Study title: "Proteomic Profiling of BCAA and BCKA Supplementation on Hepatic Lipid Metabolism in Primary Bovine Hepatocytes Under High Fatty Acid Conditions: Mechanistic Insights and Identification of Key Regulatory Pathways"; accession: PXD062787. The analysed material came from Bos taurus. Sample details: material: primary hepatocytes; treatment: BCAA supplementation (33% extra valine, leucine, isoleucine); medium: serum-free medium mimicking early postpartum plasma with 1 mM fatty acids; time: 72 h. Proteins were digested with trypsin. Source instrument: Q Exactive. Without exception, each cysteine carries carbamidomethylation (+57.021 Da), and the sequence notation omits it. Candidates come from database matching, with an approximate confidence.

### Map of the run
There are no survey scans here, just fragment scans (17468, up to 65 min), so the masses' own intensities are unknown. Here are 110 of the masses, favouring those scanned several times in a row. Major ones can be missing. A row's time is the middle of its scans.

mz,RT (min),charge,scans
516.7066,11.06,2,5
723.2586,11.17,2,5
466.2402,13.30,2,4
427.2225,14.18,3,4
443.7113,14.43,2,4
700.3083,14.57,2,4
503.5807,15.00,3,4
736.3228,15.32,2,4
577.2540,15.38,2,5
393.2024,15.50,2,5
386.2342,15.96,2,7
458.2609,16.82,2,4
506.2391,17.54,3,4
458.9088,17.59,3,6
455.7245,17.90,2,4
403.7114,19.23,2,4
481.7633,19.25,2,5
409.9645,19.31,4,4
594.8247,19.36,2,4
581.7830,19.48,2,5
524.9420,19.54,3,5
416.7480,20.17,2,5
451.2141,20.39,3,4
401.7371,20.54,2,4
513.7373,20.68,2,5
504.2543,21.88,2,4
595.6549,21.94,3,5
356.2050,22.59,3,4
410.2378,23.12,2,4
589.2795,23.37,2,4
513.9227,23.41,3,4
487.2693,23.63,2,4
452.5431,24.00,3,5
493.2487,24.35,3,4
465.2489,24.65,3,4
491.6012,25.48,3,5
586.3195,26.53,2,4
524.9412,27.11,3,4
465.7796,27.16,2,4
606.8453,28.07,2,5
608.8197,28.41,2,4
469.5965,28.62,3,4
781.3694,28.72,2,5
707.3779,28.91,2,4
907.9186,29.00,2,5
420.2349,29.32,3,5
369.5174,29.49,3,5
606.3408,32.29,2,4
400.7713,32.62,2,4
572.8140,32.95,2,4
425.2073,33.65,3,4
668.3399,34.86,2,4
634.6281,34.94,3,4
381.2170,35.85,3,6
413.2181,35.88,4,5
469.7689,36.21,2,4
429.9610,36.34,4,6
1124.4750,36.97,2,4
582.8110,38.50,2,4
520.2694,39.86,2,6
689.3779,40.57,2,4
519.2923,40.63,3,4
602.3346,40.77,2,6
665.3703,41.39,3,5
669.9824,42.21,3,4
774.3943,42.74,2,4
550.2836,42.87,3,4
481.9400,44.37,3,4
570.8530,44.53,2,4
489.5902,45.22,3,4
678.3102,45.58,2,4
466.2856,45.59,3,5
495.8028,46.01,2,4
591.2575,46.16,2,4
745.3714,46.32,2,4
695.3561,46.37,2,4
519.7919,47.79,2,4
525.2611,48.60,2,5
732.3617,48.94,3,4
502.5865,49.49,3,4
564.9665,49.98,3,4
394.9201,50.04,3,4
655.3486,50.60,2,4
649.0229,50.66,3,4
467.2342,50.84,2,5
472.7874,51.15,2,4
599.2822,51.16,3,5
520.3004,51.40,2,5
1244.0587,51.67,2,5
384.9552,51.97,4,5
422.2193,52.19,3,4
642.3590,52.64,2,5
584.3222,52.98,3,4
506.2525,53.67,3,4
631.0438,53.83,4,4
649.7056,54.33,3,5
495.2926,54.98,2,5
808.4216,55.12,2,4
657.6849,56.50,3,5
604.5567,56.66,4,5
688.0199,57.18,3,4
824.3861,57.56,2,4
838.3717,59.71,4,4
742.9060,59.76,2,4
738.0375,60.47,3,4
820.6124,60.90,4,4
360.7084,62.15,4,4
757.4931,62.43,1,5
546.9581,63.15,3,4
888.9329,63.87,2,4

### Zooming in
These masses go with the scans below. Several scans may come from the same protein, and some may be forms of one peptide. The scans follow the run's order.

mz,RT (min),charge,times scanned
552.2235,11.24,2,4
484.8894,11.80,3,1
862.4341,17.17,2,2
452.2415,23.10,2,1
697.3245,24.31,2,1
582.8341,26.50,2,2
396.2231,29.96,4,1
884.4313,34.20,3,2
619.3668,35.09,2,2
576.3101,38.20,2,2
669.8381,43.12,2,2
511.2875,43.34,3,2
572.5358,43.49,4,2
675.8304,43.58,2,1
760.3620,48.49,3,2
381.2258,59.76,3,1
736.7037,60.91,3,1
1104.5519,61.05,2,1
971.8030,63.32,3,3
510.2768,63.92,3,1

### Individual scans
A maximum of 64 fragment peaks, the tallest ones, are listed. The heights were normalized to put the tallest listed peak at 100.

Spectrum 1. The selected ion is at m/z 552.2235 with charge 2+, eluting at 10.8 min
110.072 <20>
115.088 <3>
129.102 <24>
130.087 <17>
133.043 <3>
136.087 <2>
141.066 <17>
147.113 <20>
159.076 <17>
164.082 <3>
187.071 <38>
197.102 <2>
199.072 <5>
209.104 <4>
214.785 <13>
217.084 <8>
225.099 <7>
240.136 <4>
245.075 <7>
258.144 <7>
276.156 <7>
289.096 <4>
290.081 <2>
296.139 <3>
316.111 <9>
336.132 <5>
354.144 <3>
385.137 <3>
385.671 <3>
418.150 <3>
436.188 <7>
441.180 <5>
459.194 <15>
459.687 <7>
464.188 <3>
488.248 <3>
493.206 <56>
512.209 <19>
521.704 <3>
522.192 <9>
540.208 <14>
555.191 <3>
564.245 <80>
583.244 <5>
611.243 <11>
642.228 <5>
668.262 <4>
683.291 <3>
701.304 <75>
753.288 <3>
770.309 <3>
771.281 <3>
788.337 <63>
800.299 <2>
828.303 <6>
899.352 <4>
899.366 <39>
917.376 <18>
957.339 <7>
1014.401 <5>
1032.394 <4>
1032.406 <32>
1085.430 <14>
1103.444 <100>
Top candidate: WSCPHCEK
Posterior probability: 0.90
Labelled peaks:
| m/z | ion |
|---|---|
| 110.072 | imm. H |
| 129.102 | y1-H2O |
| 130.087 | y1-NH3 |
| 133.043 | imm. C(cam) |
| 147.113 | y1 |
| 258.144 | y2-H2O |
| 276.156 | y2 |
| 436.188 | y3 |
| 668.262 | b5 |
| 800.299 | a6 |
| 828.303 | b6 |
| 899.352 | y7-H2O |
| 957.339 | b7 |
| 1103.444 | p |

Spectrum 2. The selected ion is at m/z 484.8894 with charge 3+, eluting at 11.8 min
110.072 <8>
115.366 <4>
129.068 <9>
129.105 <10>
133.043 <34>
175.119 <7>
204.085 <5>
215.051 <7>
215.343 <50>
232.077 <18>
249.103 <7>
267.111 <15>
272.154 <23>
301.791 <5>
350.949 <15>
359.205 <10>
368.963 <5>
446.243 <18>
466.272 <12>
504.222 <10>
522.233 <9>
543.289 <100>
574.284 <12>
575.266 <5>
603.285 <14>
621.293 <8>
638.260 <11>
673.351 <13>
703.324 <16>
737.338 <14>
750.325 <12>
Top candidate: EHPASVECPSSPR
Posterior probability: 0.99
Labelled peaks:
| m/z | ion |
|---|---|
| 110.072 | imm. H |
| 133.043 | imm. C(cam) |
| 175.119 | y1 |
| 249.103 | b2-H2O |
| 267.111 | b2 |
| 359.205 | y3 |
| 446.243 | y4 |
| 504.222 | b9++ |
| 522.233 | b5 |
| 543.289 | y5 |
| 603.285 | b6-H2O |
| 621.293 | b6 |
| 703.324 | y6 |

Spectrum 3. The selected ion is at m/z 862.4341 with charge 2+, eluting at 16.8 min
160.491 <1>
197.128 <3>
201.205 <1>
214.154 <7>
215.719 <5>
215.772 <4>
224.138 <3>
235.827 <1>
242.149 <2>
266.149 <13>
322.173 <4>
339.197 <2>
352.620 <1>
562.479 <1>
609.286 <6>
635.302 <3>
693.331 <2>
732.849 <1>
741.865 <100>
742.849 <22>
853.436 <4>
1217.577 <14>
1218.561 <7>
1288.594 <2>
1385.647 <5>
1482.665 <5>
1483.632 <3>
Top candidate: QLPPAPEEQVQSTSGR
Posterior probability: 0.90
Labelled peaks:
| m/z | ion |
|---|---|
| 214.154 | a2 |
| 224.138 | b2-H2O |
| 242.149 | b2 |
| 266.149 | internal PPA |
| 322.173 | b3-NH3 |
| 339.197 | b3 |
| 609.286 | y11++ |
| 635.302 | y6 |
| 693.331 | y13++ |
| 732.849 | y14-H2O++ |
| 741.865 | y14++ |
| 853.436 | p-H2O++ |
| 1217.577 | y11 |
| 1288.594 | y12 |
| 1385.647 | y13 |

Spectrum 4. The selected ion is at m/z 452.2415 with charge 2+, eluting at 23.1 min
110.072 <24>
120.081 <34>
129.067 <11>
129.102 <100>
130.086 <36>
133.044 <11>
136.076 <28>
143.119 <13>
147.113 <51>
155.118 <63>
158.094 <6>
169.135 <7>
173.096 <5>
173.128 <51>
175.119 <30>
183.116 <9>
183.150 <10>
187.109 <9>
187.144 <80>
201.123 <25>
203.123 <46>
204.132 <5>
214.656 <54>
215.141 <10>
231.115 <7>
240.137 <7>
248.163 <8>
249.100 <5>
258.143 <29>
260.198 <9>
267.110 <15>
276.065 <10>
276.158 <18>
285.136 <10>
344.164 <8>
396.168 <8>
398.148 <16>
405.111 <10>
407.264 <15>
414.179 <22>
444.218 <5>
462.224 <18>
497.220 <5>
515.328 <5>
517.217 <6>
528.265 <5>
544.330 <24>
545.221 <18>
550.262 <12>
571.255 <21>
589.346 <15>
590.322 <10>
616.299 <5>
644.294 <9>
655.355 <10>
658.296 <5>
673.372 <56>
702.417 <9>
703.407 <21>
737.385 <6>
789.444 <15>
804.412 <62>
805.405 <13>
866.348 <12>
Top candidate: VMEHFIK
Posterior probability: 0.99
Labelled peaks:
| m/z | ion |
|---|---|
| 110.072 | imm. H |
| 120.081 | imm. F |
| 129.102 | y1-H2O |
| 130.086 | y1-NH3 |
| 147.113 | y1 |
| 203.123 | a2 |
| 231.115 | b2 |
| 260.198 | y2 |
| 396.168 | internal EHF-H2O |
| 398.148 | internal MEH |
| 407.264 | y3 |
| 414.179 | internal EHF |
| 497.220 | b4 |
| 544.330 | y4 |
| 545.221 | internal MEHF |
| 616.299 | a5 |
| 644.294 | b5 |
| 655.355 | y5-H2O |
| 673.372 | y5 |
| 804.412 | y6 |

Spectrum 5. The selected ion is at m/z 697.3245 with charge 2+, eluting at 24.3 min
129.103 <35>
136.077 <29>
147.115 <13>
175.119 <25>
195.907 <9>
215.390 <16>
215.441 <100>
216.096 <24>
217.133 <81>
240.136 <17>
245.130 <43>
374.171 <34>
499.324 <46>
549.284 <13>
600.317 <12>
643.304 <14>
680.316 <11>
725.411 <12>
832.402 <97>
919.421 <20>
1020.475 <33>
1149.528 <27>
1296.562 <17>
Top candidate: PFETSPADTLCR
Posterior probability: 0.99
Labelled peaks:
| m/z | ion |
|---|---|
| 175.119 | y1 |
| 217.133 | a2 |
| 245.130 | b2 |
| 374.171 | b3 |
| 549.284 | y4 |
| 832.402 | y7 |
| 919.421 | y8 |
| 1020.475 | y9 |
| 1149.528 | y10 |

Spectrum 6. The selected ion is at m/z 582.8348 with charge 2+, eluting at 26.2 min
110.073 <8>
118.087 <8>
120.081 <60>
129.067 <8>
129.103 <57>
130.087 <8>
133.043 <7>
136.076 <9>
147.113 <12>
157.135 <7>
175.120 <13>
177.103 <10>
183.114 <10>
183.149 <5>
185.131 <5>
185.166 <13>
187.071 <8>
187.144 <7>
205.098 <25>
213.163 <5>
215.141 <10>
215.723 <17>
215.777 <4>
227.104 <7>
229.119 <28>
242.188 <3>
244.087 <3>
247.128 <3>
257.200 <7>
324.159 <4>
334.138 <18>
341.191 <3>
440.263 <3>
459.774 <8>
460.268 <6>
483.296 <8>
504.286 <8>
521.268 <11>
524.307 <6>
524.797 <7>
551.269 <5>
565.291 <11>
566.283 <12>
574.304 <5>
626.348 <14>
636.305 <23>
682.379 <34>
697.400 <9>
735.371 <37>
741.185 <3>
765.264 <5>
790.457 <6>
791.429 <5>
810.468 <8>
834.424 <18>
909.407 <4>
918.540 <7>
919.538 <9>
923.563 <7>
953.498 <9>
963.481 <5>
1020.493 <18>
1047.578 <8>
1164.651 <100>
Top candidate: KKPEPPLGAEV
Posterior probability: 0.90
Labelled peaks:
| m/z | ion |
|---|---|
| 118.087 | y1 |
| 229.119 | y2-H2O |
| 247.128 | y2 |
| 257.200 | b2 |
| 459.774 | b9++ |
| 483.296 | b4 |
| 682.379 | y7 |
| 918.540 | b9 |
| 1047.578 | b10 |

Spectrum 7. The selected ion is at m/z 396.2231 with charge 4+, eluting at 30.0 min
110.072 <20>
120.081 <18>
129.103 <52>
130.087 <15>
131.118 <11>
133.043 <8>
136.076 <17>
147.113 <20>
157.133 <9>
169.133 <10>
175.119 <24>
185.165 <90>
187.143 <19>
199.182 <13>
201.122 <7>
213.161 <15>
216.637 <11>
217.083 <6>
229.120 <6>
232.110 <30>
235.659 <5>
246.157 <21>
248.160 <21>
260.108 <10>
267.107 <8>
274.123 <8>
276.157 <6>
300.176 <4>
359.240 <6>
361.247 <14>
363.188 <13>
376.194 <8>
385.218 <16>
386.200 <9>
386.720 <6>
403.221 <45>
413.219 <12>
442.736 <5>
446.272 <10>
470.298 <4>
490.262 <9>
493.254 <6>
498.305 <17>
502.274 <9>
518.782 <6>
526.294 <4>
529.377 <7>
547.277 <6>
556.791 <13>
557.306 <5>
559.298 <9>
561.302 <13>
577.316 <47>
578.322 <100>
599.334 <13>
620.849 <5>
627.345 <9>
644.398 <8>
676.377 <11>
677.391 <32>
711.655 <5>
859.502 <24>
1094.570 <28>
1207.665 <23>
Top candidate: LIDKEVISHDTRR
Posterior probability: 0.99
Labelled peaks:
| m/z | ion |
|---|---|
| 110.072 | imm. H |
| 175.119 | y1 |
| 199.182 | a2 |
| 216.637 | y3++ |
| 300.176 | b5++ |
| 386.200 | y6++ |
| 442.736 | y7++ |
| 470.298 | b4 |
| 490.262 | y12+++ |
| 556.791 | y9++ |
| 599.334 | b5 |
| 620.849 | y10++ |
| 1094.570 | y9-H2O |

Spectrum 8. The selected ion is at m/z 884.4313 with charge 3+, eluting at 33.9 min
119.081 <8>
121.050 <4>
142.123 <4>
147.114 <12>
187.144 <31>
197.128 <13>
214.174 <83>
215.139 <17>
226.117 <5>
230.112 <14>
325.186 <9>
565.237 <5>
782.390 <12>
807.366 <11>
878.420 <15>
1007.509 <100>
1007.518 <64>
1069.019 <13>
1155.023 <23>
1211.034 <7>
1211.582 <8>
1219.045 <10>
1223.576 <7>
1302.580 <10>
Top candidate: ITQGDSEGRLEIETDPQTNTGYVK
Posterior probability: 0.90
Labelled peaks:
| m/z | ion |
|---|---|
| 147.114 | y1 |
| 187.144 | a2 |
| 197.128 | b2-H2O |
| 215.139 | b2 |
| 325.186 | b3-H2O |
| 782.390 | y7 |
| 878.420 | p-H2O+++ |
| 1007.518 | y9 |
| 1069.019 | y19++ |
| 1223.576 | y11 |

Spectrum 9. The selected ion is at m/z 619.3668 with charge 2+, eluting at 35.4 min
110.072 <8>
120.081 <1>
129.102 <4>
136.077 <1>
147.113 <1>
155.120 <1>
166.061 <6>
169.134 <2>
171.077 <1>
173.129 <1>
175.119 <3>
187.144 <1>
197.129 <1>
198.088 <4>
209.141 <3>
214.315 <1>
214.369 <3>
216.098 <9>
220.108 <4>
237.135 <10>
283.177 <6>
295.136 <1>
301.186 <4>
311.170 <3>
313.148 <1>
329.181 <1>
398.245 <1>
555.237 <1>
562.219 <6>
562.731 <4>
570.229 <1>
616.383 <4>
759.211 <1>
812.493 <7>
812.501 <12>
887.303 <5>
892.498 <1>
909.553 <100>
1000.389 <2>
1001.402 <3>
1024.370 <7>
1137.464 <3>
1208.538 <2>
Top candidate: AGSLPPVTLQVR
Posterior probability: 0.90
Labelled peaks:
| m/z | ion |
|---|---|
| 169.134 | internal PV-CO |
| 175.119 | y1 |
| 197.129 | internal PV |
| 198.088 | b3-H2O |
| 216.098 | b3 |
| 301.186 | a4 |
| 311.170 | b4-H2O |
| 329.181 | b4 |
| 398.245 | y7-NH3++ |
| 616.383 | y5 |
| 812.501 | y7 |
| 909.553 | y8 |

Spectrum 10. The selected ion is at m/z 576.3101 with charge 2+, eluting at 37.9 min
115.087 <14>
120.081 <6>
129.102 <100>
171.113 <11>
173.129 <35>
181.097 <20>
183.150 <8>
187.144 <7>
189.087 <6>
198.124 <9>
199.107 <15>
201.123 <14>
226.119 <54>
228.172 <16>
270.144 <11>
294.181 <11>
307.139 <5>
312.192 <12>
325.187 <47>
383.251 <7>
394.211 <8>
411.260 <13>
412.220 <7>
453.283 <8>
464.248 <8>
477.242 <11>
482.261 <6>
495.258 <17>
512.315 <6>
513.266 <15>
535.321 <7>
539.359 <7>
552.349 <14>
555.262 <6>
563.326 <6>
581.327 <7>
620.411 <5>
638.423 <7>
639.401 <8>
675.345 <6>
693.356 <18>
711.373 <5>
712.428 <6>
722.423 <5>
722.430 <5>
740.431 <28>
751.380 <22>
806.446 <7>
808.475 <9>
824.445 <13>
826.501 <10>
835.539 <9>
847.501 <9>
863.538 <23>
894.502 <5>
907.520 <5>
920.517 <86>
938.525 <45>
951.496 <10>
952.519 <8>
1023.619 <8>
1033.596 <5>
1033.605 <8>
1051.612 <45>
Top candidate: TVSLPVTFCK
Posterior probability: 0.90
Labelled peaks:
| m/z | ion |
|---|---|
| 120.081 | imm. F |
| 129.102 | y1-H2O |
| 173.129 | a2 |
| 201.123 | b2 |
| 270.144 | b3-H2O |
| 555.262 | y4 |
| 751.380 | y6 |
| 951.496 | y8 |

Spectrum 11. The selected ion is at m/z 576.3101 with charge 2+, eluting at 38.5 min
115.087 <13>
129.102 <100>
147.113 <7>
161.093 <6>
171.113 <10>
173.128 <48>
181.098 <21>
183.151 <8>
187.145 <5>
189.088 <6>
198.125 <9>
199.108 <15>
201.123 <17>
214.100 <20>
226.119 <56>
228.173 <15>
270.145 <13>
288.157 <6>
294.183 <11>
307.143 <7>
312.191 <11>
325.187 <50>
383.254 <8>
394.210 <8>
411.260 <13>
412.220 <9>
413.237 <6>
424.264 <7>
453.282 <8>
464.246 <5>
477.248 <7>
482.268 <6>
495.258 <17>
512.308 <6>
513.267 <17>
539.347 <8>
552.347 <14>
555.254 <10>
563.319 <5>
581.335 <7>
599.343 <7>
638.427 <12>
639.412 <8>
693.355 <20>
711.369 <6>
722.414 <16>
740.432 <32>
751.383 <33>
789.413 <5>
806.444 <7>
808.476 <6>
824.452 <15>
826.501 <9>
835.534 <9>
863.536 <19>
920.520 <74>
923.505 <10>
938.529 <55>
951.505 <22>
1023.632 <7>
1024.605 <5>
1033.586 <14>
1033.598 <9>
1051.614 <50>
Same precursor as scan 10. Shared peaks include that scan's b2, y4, y6 and y8.
Top candidate: TVSLPVTFCK
Posterior probability: 0.99
Labelled peaks:
| m/z | ion |
|---|---|
| 129.102 | y1-H2O |
| 147.113 | y1 |
| 173.128 | a2 |
| 201.123 | b2 |
| 270.145 | b3-H2O |
| 288.157 | b3 |
| 307.143 | y2 |
| 555.254 | y4 |
| 751.383 | y6 |
| 951.505 | y8 |

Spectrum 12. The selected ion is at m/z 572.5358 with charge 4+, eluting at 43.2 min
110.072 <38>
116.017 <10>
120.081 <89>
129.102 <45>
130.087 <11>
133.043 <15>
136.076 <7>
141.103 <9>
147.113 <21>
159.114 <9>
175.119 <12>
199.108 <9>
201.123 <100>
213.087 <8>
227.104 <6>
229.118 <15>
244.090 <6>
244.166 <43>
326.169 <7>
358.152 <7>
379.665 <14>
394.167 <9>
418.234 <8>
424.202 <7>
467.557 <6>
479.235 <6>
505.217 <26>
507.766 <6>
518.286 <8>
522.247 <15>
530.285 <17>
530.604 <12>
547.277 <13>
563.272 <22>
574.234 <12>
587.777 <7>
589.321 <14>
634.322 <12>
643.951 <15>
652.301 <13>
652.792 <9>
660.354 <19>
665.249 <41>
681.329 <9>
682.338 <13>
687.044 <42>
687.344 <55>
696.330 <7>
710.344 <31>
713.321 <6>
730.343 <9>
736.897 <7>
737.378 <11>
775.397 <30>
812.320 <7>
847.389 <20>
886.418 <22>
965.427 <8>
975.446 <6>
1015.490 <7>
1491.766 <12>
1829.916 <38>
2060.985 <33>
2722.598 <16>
Top candidate: DINDNRPVFLQQHYEGSVR
Posterior probability: 0.99
Labelled peaks:
| m/z | ion |
|---|---|
| 110.072 | imm. H |
| 120.081 | imm. F |
| 136.076 | imm. Y |
| 175.119 | y1 |
| 201.123 | a2 |
| 229.118 | b2 |
| 418.234 | y4 |
| 424.202 | y7++ |
| 479.235 | y8-H2O++ |
| 547.277 | y5 |
| 682.338 | y11++ |
| 710.344 | y6 |
| 847.389 | y7 |
| 975.446 | y8 |
| 1829.916 | y15 |

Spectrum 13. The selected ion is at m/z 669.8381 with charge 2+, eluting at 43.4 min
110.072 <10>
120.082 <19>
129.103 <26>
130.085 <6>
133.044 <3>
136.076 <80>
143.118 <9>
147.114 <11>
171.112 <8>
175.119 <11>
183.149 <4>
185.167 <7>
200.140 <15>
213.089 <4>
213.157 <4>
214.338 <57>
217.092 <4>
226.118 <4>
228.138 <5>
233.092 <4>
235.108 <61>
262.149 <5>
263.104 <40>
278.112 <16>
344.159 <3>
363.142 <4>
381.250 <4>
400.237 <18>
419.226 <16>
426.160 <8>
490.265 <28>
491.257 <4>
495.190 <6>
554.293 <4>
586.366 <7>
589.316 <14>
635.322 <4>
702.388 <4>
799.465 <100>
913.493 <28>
Top candidate: DFYNPLVASGQK
Posterior probability: 0.99
Labelled peaks:
| m/z | ion |
|---|---|
| 120.082 | imm. F |
| 129.103 | y1-H2O |
| 130.085 | y1-NH3 |
| 136.076 | imm. Y |
| 143.118 | internal VA-CO |
| 147.114 | y1 |
| 171.112 | internal VA |
| 235.108 | a2 |
| 263.104 | b2 |
| 278.112 | internal YN |
| 344.159 | internal ASGQ |
| 381.250 | internal PLVA |
| 400.237 | y8++ |
| 419.226 | y4 |
| 426.160 | b3 |
| 490.265 | y5 |
| 799.465 | y8 |
| 913.493 | y9 |

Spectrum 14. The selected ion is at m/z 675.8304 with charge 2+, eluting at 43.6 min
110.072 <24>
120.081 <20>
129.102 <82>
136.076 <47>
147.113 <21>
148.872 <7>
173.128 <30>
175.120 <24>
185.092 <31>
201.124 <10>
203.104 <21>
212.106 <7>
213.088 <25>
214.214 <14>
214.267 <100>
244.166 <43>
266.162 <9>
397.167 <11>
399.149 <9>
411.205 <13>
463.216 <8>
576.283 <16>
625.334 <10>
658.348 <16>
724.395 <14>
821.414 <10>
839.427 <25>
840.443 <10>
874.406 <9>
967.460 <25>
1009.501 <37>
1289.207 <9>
Top candidate: DPEGLDVSYSLR
Posterior probability: 0.99
Labelled peaks:
| m/z | ion |
|---|---|
| 136.076 | imm. Y |
| 175.120 | y1 |
| 185.092 | a2 |
| 213.088 | b2 |
| 399.149 | b4 |
| 411.205 | y7-H2O++ |
| 625.334 | y5 |
| 724.395 | y6 |
| 821.414 | y7-H2O |
| 839.427 | y7 |

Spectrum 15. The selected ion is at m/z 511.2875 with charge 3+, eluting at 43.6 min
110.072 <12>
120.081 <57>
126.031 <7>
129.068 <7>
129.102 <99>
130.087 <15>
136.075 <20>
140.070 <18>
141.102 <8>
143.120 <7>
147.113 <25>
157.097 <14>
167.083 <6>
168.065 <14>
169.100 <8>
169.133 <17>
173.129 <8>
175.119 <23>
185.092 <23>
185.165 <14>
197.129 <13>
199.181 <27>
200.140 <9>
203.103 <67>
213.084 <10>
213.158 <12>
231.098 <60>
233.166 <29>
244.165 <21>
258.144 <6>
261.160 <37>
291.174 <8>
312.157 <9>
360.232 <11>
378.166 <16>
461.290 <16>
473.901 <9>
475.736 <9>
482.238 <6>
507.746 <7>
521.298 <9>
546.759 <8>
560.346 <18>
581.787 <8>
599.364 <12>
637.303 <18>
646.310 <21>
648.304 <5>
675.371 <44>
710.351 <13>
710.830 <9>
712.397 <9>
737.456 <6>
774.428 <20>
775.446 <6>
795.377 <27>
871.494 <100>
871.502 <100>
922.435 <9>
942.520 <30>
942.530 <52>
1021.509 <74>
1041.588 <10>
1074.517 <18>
Top candidate: TEFLVAPVDVASKR
Posterior probability: 0.99
Labelled peaks:
| m/z | ion |
|---|---|
| 120.081 | imm. F |
| 175.119 | y1 |
| 203.103 | a2 |
| 213.084 | b2-H2O |
| 231.098 | b2 |
| 258.144 | internal VAS |
| 378.166 | b3 |
| 461.290 | y4 |
| 521.298 | y10++ |
| 560.346 | y5 |
| 675.371 | y6 |
| 871.502 | y8 |
| 942.530 | y9 |
| 1041.588 | y10 |

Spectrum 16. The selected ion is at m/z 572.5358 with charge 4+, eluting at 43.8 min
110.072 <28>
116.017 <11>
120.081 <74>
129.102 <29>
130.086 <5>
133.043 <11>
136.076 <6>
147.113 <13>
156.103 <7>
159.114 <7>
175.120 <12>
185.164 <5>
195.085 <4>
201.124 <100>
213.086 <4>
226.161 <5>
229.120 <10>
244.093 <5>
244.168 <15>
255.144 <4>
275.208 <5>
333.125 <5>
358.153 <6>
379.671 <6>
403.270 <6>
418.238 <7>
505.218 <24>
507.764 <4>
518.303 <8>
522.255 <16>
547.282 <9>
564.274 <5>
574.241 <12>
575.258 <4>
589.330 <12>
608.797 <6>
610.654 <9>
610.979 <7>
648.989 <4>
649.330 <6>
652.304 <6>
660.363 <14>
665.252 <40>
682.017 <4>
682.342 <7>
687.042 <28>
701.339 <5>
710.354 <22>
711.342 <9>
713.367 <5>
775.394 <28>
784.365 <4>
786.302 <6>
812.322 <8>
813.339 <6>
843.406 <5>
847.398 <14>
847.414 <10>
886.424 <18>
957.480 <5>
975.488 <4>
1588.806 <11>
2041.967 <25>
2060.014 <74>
The same precursor as scan 12. Recurring here: scan 12's b2, y1, y4, y5, y6, y7 and y11++.
Top candidate: DINDNRPVFLQQHYEGSVR
Posterior probability: 0.99
Labelled peaks:
| m/z | ion |
|---|---|
| 110.072 | imm. H |
| 120.081 | imm. F |
| 136.076 | imm. Y |
| 175.120 | y1 |
| 201.124 | a2 |
| 229.120 | b2 |
| 418.238 | y4 |
| 547.282 | y5 |
| 608.797 | y10++ |
| 610.654 | y15+++ |
| 648.989 | y16+++ |
| 649.330 | y16+++ isotope |
| 682.342 | y11++ |
| 710.354 | y6 |
| 847.398 | y7 |
| 2041.967 | y17-NH3 |
Probable second peptide in the scan: HGYFCFQDAADQKK (3+, m/z 572.26): y1 147.113, y2 275.208, b3 358.153, y3 403.270, b4 505.218, y5 589.330, y6 660.363, b5 665.252, y7 775.394, b6 812.322

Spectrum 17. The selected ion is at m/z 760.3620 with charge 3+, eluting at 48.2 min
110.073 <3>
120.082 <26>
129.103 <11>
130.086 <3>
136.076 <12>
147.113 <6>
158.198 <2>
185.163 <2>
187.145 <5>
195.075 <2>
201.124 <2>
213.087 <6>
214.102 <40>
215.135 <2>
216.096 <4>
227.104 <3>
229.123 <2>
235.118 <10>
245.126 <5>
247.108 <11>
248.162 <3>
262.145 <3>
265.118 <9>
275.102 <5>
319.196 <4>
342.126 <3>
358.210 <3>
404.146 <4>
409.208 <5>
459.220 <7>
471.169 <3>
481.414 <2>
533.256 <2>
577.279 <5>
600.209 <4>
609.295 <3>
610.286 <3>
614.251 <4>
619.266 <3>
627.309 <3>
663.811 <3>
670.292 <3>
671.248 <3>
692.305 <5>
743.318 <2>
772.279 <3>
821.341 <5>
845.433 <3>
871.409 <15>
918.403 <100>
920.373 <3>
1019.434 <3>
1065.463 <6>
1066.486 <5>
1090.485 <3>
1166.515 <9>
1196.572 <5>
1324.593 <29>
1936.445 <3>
Top candidate: DKNTPAPFIETFPEDEEATK
Posterior probability: 0.99
Labelled peaks:
| m/z | ion |
|---|---|
| 120.082 | imm. F |
| 129.103 | y1-H2O |
| 130.086 | y1-NH3 |
| 147.113 | y1 |
| 216.096 | internal NT |
| 227.104 | b2-NH3 |
| 245.126 | internal PF |
| 248.162 | y2 |
| 319.196 | y3 |
| 342.126 | internal PED |
| 358.210 | internal PFI |
| 459.220 | b4 |
| 471.169 | internal PEDE |
| 577.279 | y5 |
| 600.209 | internal PEDEE |
| 609.295 | b6-H2O |
| 610.286 | b6-NH3 |
| 627.309 | b6 |
| 671.248 | internal PEDEEA |
| 692.305 | y6 |
| 821.341 | y7 |
| 871.409 | b8 |
| 918.403 | y8 |
| 1065.463 | y9 |
| 1166.515 | y10 |
| 1196.572 | b11-H2O |

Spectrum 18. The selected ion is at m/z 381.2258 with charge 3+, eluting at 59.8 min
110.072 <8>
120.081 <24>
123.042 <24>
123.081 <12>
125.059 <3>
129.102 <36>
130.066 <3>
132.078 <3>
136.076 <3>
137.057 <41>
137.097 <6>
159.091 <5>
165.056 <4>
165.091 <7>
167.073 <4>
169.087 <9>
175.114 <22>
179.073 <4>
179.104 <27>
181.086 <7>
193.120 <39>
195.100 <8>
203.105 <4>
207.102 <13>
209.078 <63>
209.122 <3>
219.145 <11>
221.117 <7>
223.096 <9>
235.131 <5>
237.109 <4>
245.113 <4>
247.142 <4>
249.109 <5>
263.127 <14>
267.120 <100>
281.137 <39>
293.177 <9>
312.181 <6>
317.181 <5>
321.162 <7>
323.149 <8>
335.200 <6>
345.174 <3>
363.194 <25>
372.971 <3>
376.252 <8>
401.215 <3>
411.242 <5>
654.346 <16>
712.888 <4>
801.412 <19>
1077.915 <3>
Top candidate: IKVFGWVHR
Posterior probability: 0.50
Competing matches: something else - 0.50
Labelled peaks:
| m/z | ion |
|---|---|
| 110.072 | imm. H |
| 120.081 | imm. F |
| 159.091 | imm. W |
| 312.181 | y2 |
| 401.215 | y6++ |
| 411.242 | y3 |
| 654.346 | y5 |
| 801.412 | y6 |

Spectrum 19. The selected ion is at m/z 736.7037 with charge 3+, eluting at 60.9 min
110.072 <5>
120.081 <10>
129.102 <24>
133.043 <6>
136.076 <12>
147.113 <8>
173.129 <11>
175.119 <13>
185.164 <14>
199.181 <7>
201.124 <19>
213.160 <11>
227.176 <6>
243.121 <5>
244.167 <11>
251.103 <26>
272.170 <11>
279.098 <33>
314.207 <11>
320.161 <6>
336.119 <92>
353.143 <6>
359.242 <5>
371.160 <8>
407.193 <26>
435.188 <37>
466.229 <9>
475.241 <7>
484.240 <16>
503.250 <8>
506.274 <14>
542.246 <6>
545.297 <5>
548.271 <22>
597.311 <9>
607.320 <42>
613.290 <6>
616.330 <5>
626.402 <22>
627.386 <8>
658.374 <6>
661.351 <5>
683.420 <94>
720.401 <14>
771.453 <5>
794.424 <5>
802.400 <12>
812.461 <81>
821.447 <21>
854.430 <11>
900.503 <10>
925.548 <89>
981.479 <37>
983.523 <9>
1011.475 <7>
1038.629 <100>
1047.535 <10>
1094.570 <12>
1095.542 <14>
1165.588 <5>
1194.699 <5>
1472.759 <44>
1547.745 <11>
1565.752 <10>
Top candidate: EATSLLGENQALCTITSFPR
Posterior probability: 0.90
Labelled peaks:
| m/z | ion |
|---|---|
| 120.081 | imm. F |
| 133.043 | imm. C(cam) |
| 175.119 | y1 |
| 272.170 | y2 |
| 371.160 | b4-H2O |
| 484.240 | b5-H2O |
| 506.274 | y4 |
| 607.320 | y5 |
| 720.401 | y6 |
| 821.447 | y7 |
| 981.479 | y8 |
| 1094.570 | y9 |
| 1165.588 | y10 |

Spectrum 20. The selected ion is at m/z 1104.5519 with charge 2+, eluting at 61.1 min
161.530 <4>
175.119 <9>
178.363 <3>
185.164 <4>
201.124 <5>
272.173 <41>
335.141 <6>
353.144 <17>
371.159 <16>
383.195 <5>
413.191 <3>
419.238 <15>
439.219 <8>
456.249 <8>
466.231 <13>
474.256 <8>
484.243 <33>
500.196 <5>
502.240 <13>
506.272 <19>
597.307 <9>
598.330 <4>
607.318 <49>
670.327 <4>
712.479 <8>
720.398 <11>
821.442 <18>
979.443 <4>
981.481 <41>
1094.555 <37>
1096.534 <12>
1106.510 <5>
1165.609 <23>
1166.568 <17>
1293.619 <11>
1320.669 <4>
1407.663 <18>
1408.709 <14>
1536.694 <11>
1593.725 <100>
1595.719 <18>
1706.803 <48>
Same neutral mass as scan 19, in a different charge state and at about the same time. The peaks in common include that scan's y2, y4, y5, y6, y7, y8, y9 and y10.
Top candidate: EATSLLGENQALCTITSFPR
Posterior probability: 0.99
Labelled peaks:
| m/z | ion |
|---|---|
| 175.119 | y1 |
| 201.124 | internal SL |
| 272.173 | y2 |
| 371.159 | b4-H2O |
| 419.238 | y3 |
| 484.243 | b5-H2O |
| 506.272 | y4 |
| 607.318 | y5 |
| 720.398 | y6 |
| 821.442 | y7 |
| 981.481 | y8 |
| 1094.555 | y9 |
| 1096.534 | b11-H2O |
| 1165.609 | y10 |

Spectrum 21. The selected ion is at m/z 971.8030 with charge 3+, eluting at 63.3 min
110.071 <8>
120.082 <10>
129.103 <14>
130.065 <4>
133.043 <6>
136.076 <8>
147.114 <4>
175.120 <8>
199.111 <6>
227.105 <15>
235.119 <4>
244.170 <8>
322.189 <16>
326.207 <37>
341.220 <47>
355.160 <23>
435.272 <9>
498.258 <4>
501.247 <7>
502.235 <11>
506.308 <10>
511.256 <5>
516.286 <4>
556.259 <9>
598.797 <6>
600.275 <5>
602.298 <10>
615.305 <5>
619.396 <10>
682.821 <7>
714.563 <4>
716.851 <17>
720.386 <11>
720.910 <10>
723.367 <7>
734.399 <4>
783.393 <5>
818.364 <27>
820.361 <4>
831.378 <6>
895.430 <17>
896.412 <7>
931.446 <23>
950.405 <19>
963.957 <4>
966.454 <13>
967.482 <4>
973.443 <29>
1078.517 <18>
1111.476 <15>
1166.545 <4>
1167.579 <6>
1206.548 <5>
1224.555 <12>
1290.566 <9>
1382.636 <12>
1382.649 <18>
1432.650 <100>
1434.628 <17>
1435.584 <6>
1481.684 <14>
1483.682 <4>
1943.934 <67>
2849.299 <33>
Top candidate: AIHIALDCCGLTGVPEQFLTDTCPPK
Posterior probability: 0.99
Labelled peaks:
| m/z | ion |
|---|---|
| 110.071 | imm. H |
| 120.082 | imm. F |
| 129.103 | y1-H2O |
| 133.043 | imm. C(cam) |
| 147.114 | y1 |
| 227.105 | internal PE |
| 244.170 | y2 |
| 322.189 | b3 |
| 341.220 | y3 |
| 355.160 | internal PEQ |
| 435.272 | b4 |
| 501.247 | y4 |
| 506.308 | b5 |
| 556.259 | b10++ |
| 602.298 | y5 |
| 619.396 | b6 |
| 682.821 | b13-H2O++ |
| 716.851 | y12++ |
| 818.364 | y7 |
| 931.446 | y8 |
| 1078.517 | y9 |
| 1382.649 | b13 |
| 1432.650 | y12 |

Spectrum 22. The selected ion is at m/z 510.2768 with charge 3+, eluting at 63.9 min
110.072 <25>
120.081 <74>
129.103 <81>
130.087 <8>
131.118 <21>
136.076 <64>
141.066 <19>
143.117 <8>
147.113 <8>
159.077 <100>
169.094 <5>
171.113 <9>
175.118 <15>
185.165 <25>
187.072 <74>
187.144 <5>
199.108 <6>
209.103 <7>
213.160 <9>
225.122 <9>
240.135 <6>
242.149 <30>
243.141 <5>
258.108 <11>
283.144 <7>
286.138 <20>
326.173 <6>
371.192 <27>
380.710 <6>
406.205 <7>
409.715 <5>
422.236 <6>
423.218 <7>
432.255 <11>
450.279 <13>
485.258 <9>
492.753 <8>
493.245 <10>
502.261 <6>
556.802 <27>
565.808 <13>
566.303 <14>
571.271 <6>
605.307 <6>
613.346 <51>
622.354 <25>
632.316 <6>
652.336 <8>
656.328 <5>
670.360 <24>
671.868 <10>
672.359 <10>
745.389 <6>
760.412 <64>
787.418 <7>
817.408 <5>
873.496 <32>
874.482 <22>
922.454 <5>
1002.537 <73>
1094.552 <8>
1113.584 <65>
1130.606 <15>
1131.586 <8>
Top candidate: DAVLQELFYFRK
Posterior probability: 0.99
Labelled peaks:
| m/z | ion |
|---|---|
| 120.081 | imm. F |
| 129.103 | y1-H2O |
| 130.087 | y1-NH3 |
| 136.076 | imm. Y |
| 143.117 | internal AV-CO |
| 147.113 | y1 |
| 159.077 | a2 |
| 171.113 | internal AV |
| 185.165 | internal VL-CO |
| 187.072 | b2 |
| 213.160 | internal VL |
| 242.149 | internal LQ |
| 258.108 | internal QE |
| 286.138 | b3 |
| 371.192 | internal LQE |
| 380.710 | y5++ |
| 450.279 | y3 |
| 556.802 | y8-H2O++ |
| 565.808 | y8++ |
| 613.346 | y4 |
| 622.354 | y9++ |
| 656.328 | b6 |
| 671.868 | y10++ |
| 760.412 | y5 |
| 873.496 | y6 |
| 1002.537 | y7 |
| 1113.584 | y8-NH3 |
| 1130.606 | y8 |

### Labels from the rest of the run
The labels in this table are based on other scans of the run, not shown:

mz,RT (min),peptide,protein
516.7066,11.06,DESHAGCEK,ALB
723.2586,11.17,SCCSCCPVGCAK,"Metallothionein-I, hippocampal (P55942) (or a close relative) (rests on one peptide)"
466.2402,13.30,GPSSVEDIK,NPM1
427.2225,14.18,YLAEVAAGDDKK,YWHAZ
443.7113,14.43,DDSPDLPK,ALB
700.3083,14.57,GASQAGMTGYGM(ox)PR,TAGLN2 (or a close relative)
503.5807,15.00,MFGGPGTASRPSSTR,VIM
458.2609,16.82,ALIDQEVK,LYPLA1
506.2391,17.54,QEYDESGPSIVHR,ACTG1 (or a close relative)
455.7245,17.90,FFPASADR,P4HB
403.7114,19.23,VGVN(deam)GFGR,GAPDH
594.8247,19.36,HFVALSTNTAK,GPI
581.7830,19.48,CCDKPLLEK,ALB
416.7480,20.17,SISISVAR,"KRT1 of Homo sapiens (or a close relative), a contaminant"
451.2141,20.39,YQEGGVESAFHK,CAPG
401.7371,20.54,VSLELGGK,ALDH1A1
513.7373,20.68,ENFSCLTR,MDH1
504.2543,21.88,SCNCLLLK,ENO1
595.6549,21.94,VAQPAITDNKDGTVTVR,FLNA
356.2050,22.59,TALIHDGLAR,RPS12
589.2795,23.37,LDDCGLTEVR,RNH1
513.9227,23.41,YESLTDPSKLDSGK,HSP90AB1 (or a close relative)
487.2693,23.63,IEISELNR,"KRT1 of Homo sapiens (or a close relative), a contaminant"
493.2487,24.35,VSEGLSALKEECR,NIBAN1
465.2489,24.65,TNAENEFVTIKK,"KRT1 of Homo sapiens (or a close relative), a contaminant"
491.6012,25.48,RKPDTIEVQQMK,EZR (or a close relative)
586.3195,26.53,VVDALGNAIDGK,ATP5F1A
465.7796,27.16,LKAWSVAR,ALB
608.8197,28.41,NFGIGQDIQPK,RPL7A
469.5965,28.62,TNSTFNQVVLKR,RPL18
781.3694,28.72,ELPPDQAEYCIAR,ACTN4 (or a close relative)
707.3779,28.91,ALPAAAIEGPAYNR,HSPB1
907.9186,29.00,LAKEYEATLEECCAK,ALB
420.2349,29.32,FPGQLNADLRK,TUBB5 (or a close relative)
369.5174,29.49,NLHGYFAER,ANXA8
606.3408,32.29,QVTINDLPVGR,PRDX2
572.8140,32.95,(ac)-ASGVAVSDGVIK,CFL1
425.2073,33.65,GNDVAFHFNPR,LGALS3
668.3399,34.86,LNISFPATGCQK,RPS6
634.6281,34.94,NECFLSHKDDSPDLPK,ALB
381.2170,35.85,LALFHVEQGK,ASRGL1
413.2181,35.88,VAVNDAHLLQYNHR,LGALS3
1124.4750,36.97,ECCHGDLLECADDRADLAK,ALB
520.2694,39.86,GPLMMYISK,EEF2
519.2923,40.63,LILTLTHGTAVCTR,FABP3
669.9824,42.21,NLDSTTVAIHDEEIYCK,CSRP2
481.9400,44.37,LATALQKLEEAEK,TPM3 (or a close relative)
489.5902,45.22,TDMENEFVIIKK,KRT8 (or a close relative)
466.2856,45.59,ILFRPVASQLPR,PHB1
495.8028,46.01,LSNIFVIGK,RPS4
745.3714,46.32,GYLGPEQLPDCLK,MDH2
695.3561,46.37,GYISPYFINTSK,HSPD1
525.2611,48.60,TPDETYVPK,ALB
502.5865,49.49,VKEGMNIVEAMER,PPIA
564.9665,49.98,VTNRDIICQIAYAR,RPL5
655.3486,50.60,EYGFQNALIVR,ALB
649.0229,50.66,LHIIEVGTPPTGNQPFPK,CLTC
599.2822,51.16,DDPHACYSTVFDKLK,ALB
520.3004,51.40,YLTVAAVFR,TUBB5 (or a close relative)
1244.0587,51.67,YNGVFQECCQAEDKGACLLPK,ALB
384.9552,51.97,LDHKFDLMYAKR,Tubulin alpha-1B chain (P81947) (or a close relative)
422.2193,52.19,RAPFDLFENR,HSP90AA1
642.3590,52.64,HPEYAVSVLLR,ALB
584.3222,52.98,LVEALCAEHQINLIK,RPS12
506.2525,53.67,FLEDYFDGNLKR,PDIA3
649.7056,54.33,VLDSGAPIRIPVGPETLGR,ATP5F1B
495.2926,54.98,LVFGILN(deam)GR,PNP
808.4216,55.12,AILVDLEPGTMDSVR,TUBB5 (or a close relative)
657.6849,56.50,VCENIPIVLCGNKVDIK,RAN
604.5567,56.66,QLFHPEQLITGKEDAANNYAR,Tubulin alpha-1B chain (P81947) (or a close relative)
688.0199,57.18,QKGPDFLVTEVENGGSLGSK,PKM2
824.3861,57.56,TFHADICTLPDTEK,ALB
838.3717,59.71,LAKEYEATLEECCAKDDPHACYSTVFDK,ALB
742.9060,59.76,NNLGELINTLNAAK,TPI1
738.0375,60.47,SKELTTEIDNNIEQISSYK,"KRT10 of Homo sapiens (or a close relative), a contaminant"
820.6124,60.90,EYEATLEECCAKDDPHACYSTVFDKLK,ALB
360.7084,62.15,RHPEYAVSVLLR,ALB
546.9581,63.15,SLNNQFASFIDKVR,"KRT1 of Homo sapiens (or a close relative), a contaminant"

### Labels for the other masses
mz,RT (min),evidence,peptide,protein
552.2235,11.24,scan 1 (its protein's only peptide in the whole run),WSCPHCEK,CHD3 (rests on one peptide)
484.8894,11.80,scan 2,EHPASVECPSSPR,LAD1
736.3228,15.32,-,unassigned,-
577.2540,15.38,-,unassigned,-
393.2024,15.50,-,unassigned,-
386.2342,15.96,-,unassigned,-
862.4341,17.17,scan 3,QLPPAPEEQVQSTSGR,LAD1
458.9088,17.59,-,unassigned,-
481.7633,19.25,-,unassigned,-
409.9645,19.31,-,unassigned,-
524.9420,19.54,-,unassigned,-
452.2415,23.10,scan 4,VMEHFIK,HSPA5
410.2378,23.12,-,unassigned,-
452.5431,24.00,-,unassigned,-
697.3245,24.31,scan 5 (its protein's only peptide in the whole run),PFETSPADTLCR,CBS (rests on one peptide)
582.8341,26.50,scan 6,KKPEPPLGAEV,LAD1
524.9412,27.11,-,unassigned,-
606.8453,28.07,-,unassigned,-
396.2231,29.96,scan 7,LIDKEVISHDTRR,CYB5R3
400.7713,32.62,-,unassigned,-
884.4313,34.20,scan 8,ITQGDSEGRLEIETDPQTNTGYVK,CDH17
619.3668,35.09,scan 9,AGSLPPVTLQVR,LAD1
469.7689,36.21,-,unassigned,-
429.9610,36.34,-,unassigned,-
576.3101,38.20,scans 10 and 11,TVSLPVTFCK,CDH17
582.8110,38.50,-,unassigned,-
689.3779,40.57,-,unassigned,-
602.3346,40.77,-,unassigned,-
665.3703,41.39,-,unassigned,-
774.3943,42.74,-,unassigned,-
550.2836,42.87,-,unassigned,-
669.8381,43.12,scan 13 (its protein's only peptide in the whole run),DFYNPLVASGQK,CLDN4 (rests on one peptide)
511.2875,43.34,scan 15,TEFLVAPVDVASKR,LAD1
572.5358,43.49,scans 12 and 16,DINDNRPVFLQQHYEGSVR,CDH17
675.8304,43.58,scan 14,DPEGLDVSYSLR,CDH17
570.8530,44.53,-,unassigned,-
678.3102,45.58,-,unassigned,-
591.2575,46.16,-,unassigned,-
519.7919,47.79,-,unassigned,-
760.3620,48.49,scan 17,DKNTPAPFIETFPEDEEATK,GCLC
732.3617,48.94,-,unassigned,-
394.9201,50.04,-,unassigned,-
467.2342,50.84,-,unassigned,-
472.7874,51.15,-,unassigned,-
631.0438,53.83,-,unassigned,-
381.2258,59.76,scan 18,IKVFGWVHR (only a guess),"NARS, if the peptide is right"
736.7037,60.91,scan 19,EATSLLGENQALCTITSFPR,a variant or close relative of GCLC
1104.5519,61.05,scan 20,EATSLLGENQALCTITSFPR,a variant or close relative of GCLC
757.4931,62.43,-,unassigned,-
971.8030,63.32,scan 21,AIHIALDCCGLTGVPEQFLTDTCPPK,CD9
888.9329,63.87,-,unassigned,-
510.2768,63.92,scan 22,DAVLQELFYFRK,GCLC

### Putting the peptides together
- Scans 2, 3, 6, 9 and 15: 5 peptides of Ladinin 1 (LAD1, A0A3S5ZP82). These scans cover residues 108-123, 235-247, 271-282, 369-382 and 449-459 of its 668 residues.
- Scans 8, 10, 11, 12, 14 and 16: 4 peptides of Cadherin-17 (CDH17, A6H7H6). These scans cover residues 118-136, 491-514, 592-603 and 757-766 of its 832 residues.
- Scans 17, 19, 20 and 22: 3 peptides of Glutamate--cysteine ligase (GCLC, A0A3Q1MN33) or of its close relatives.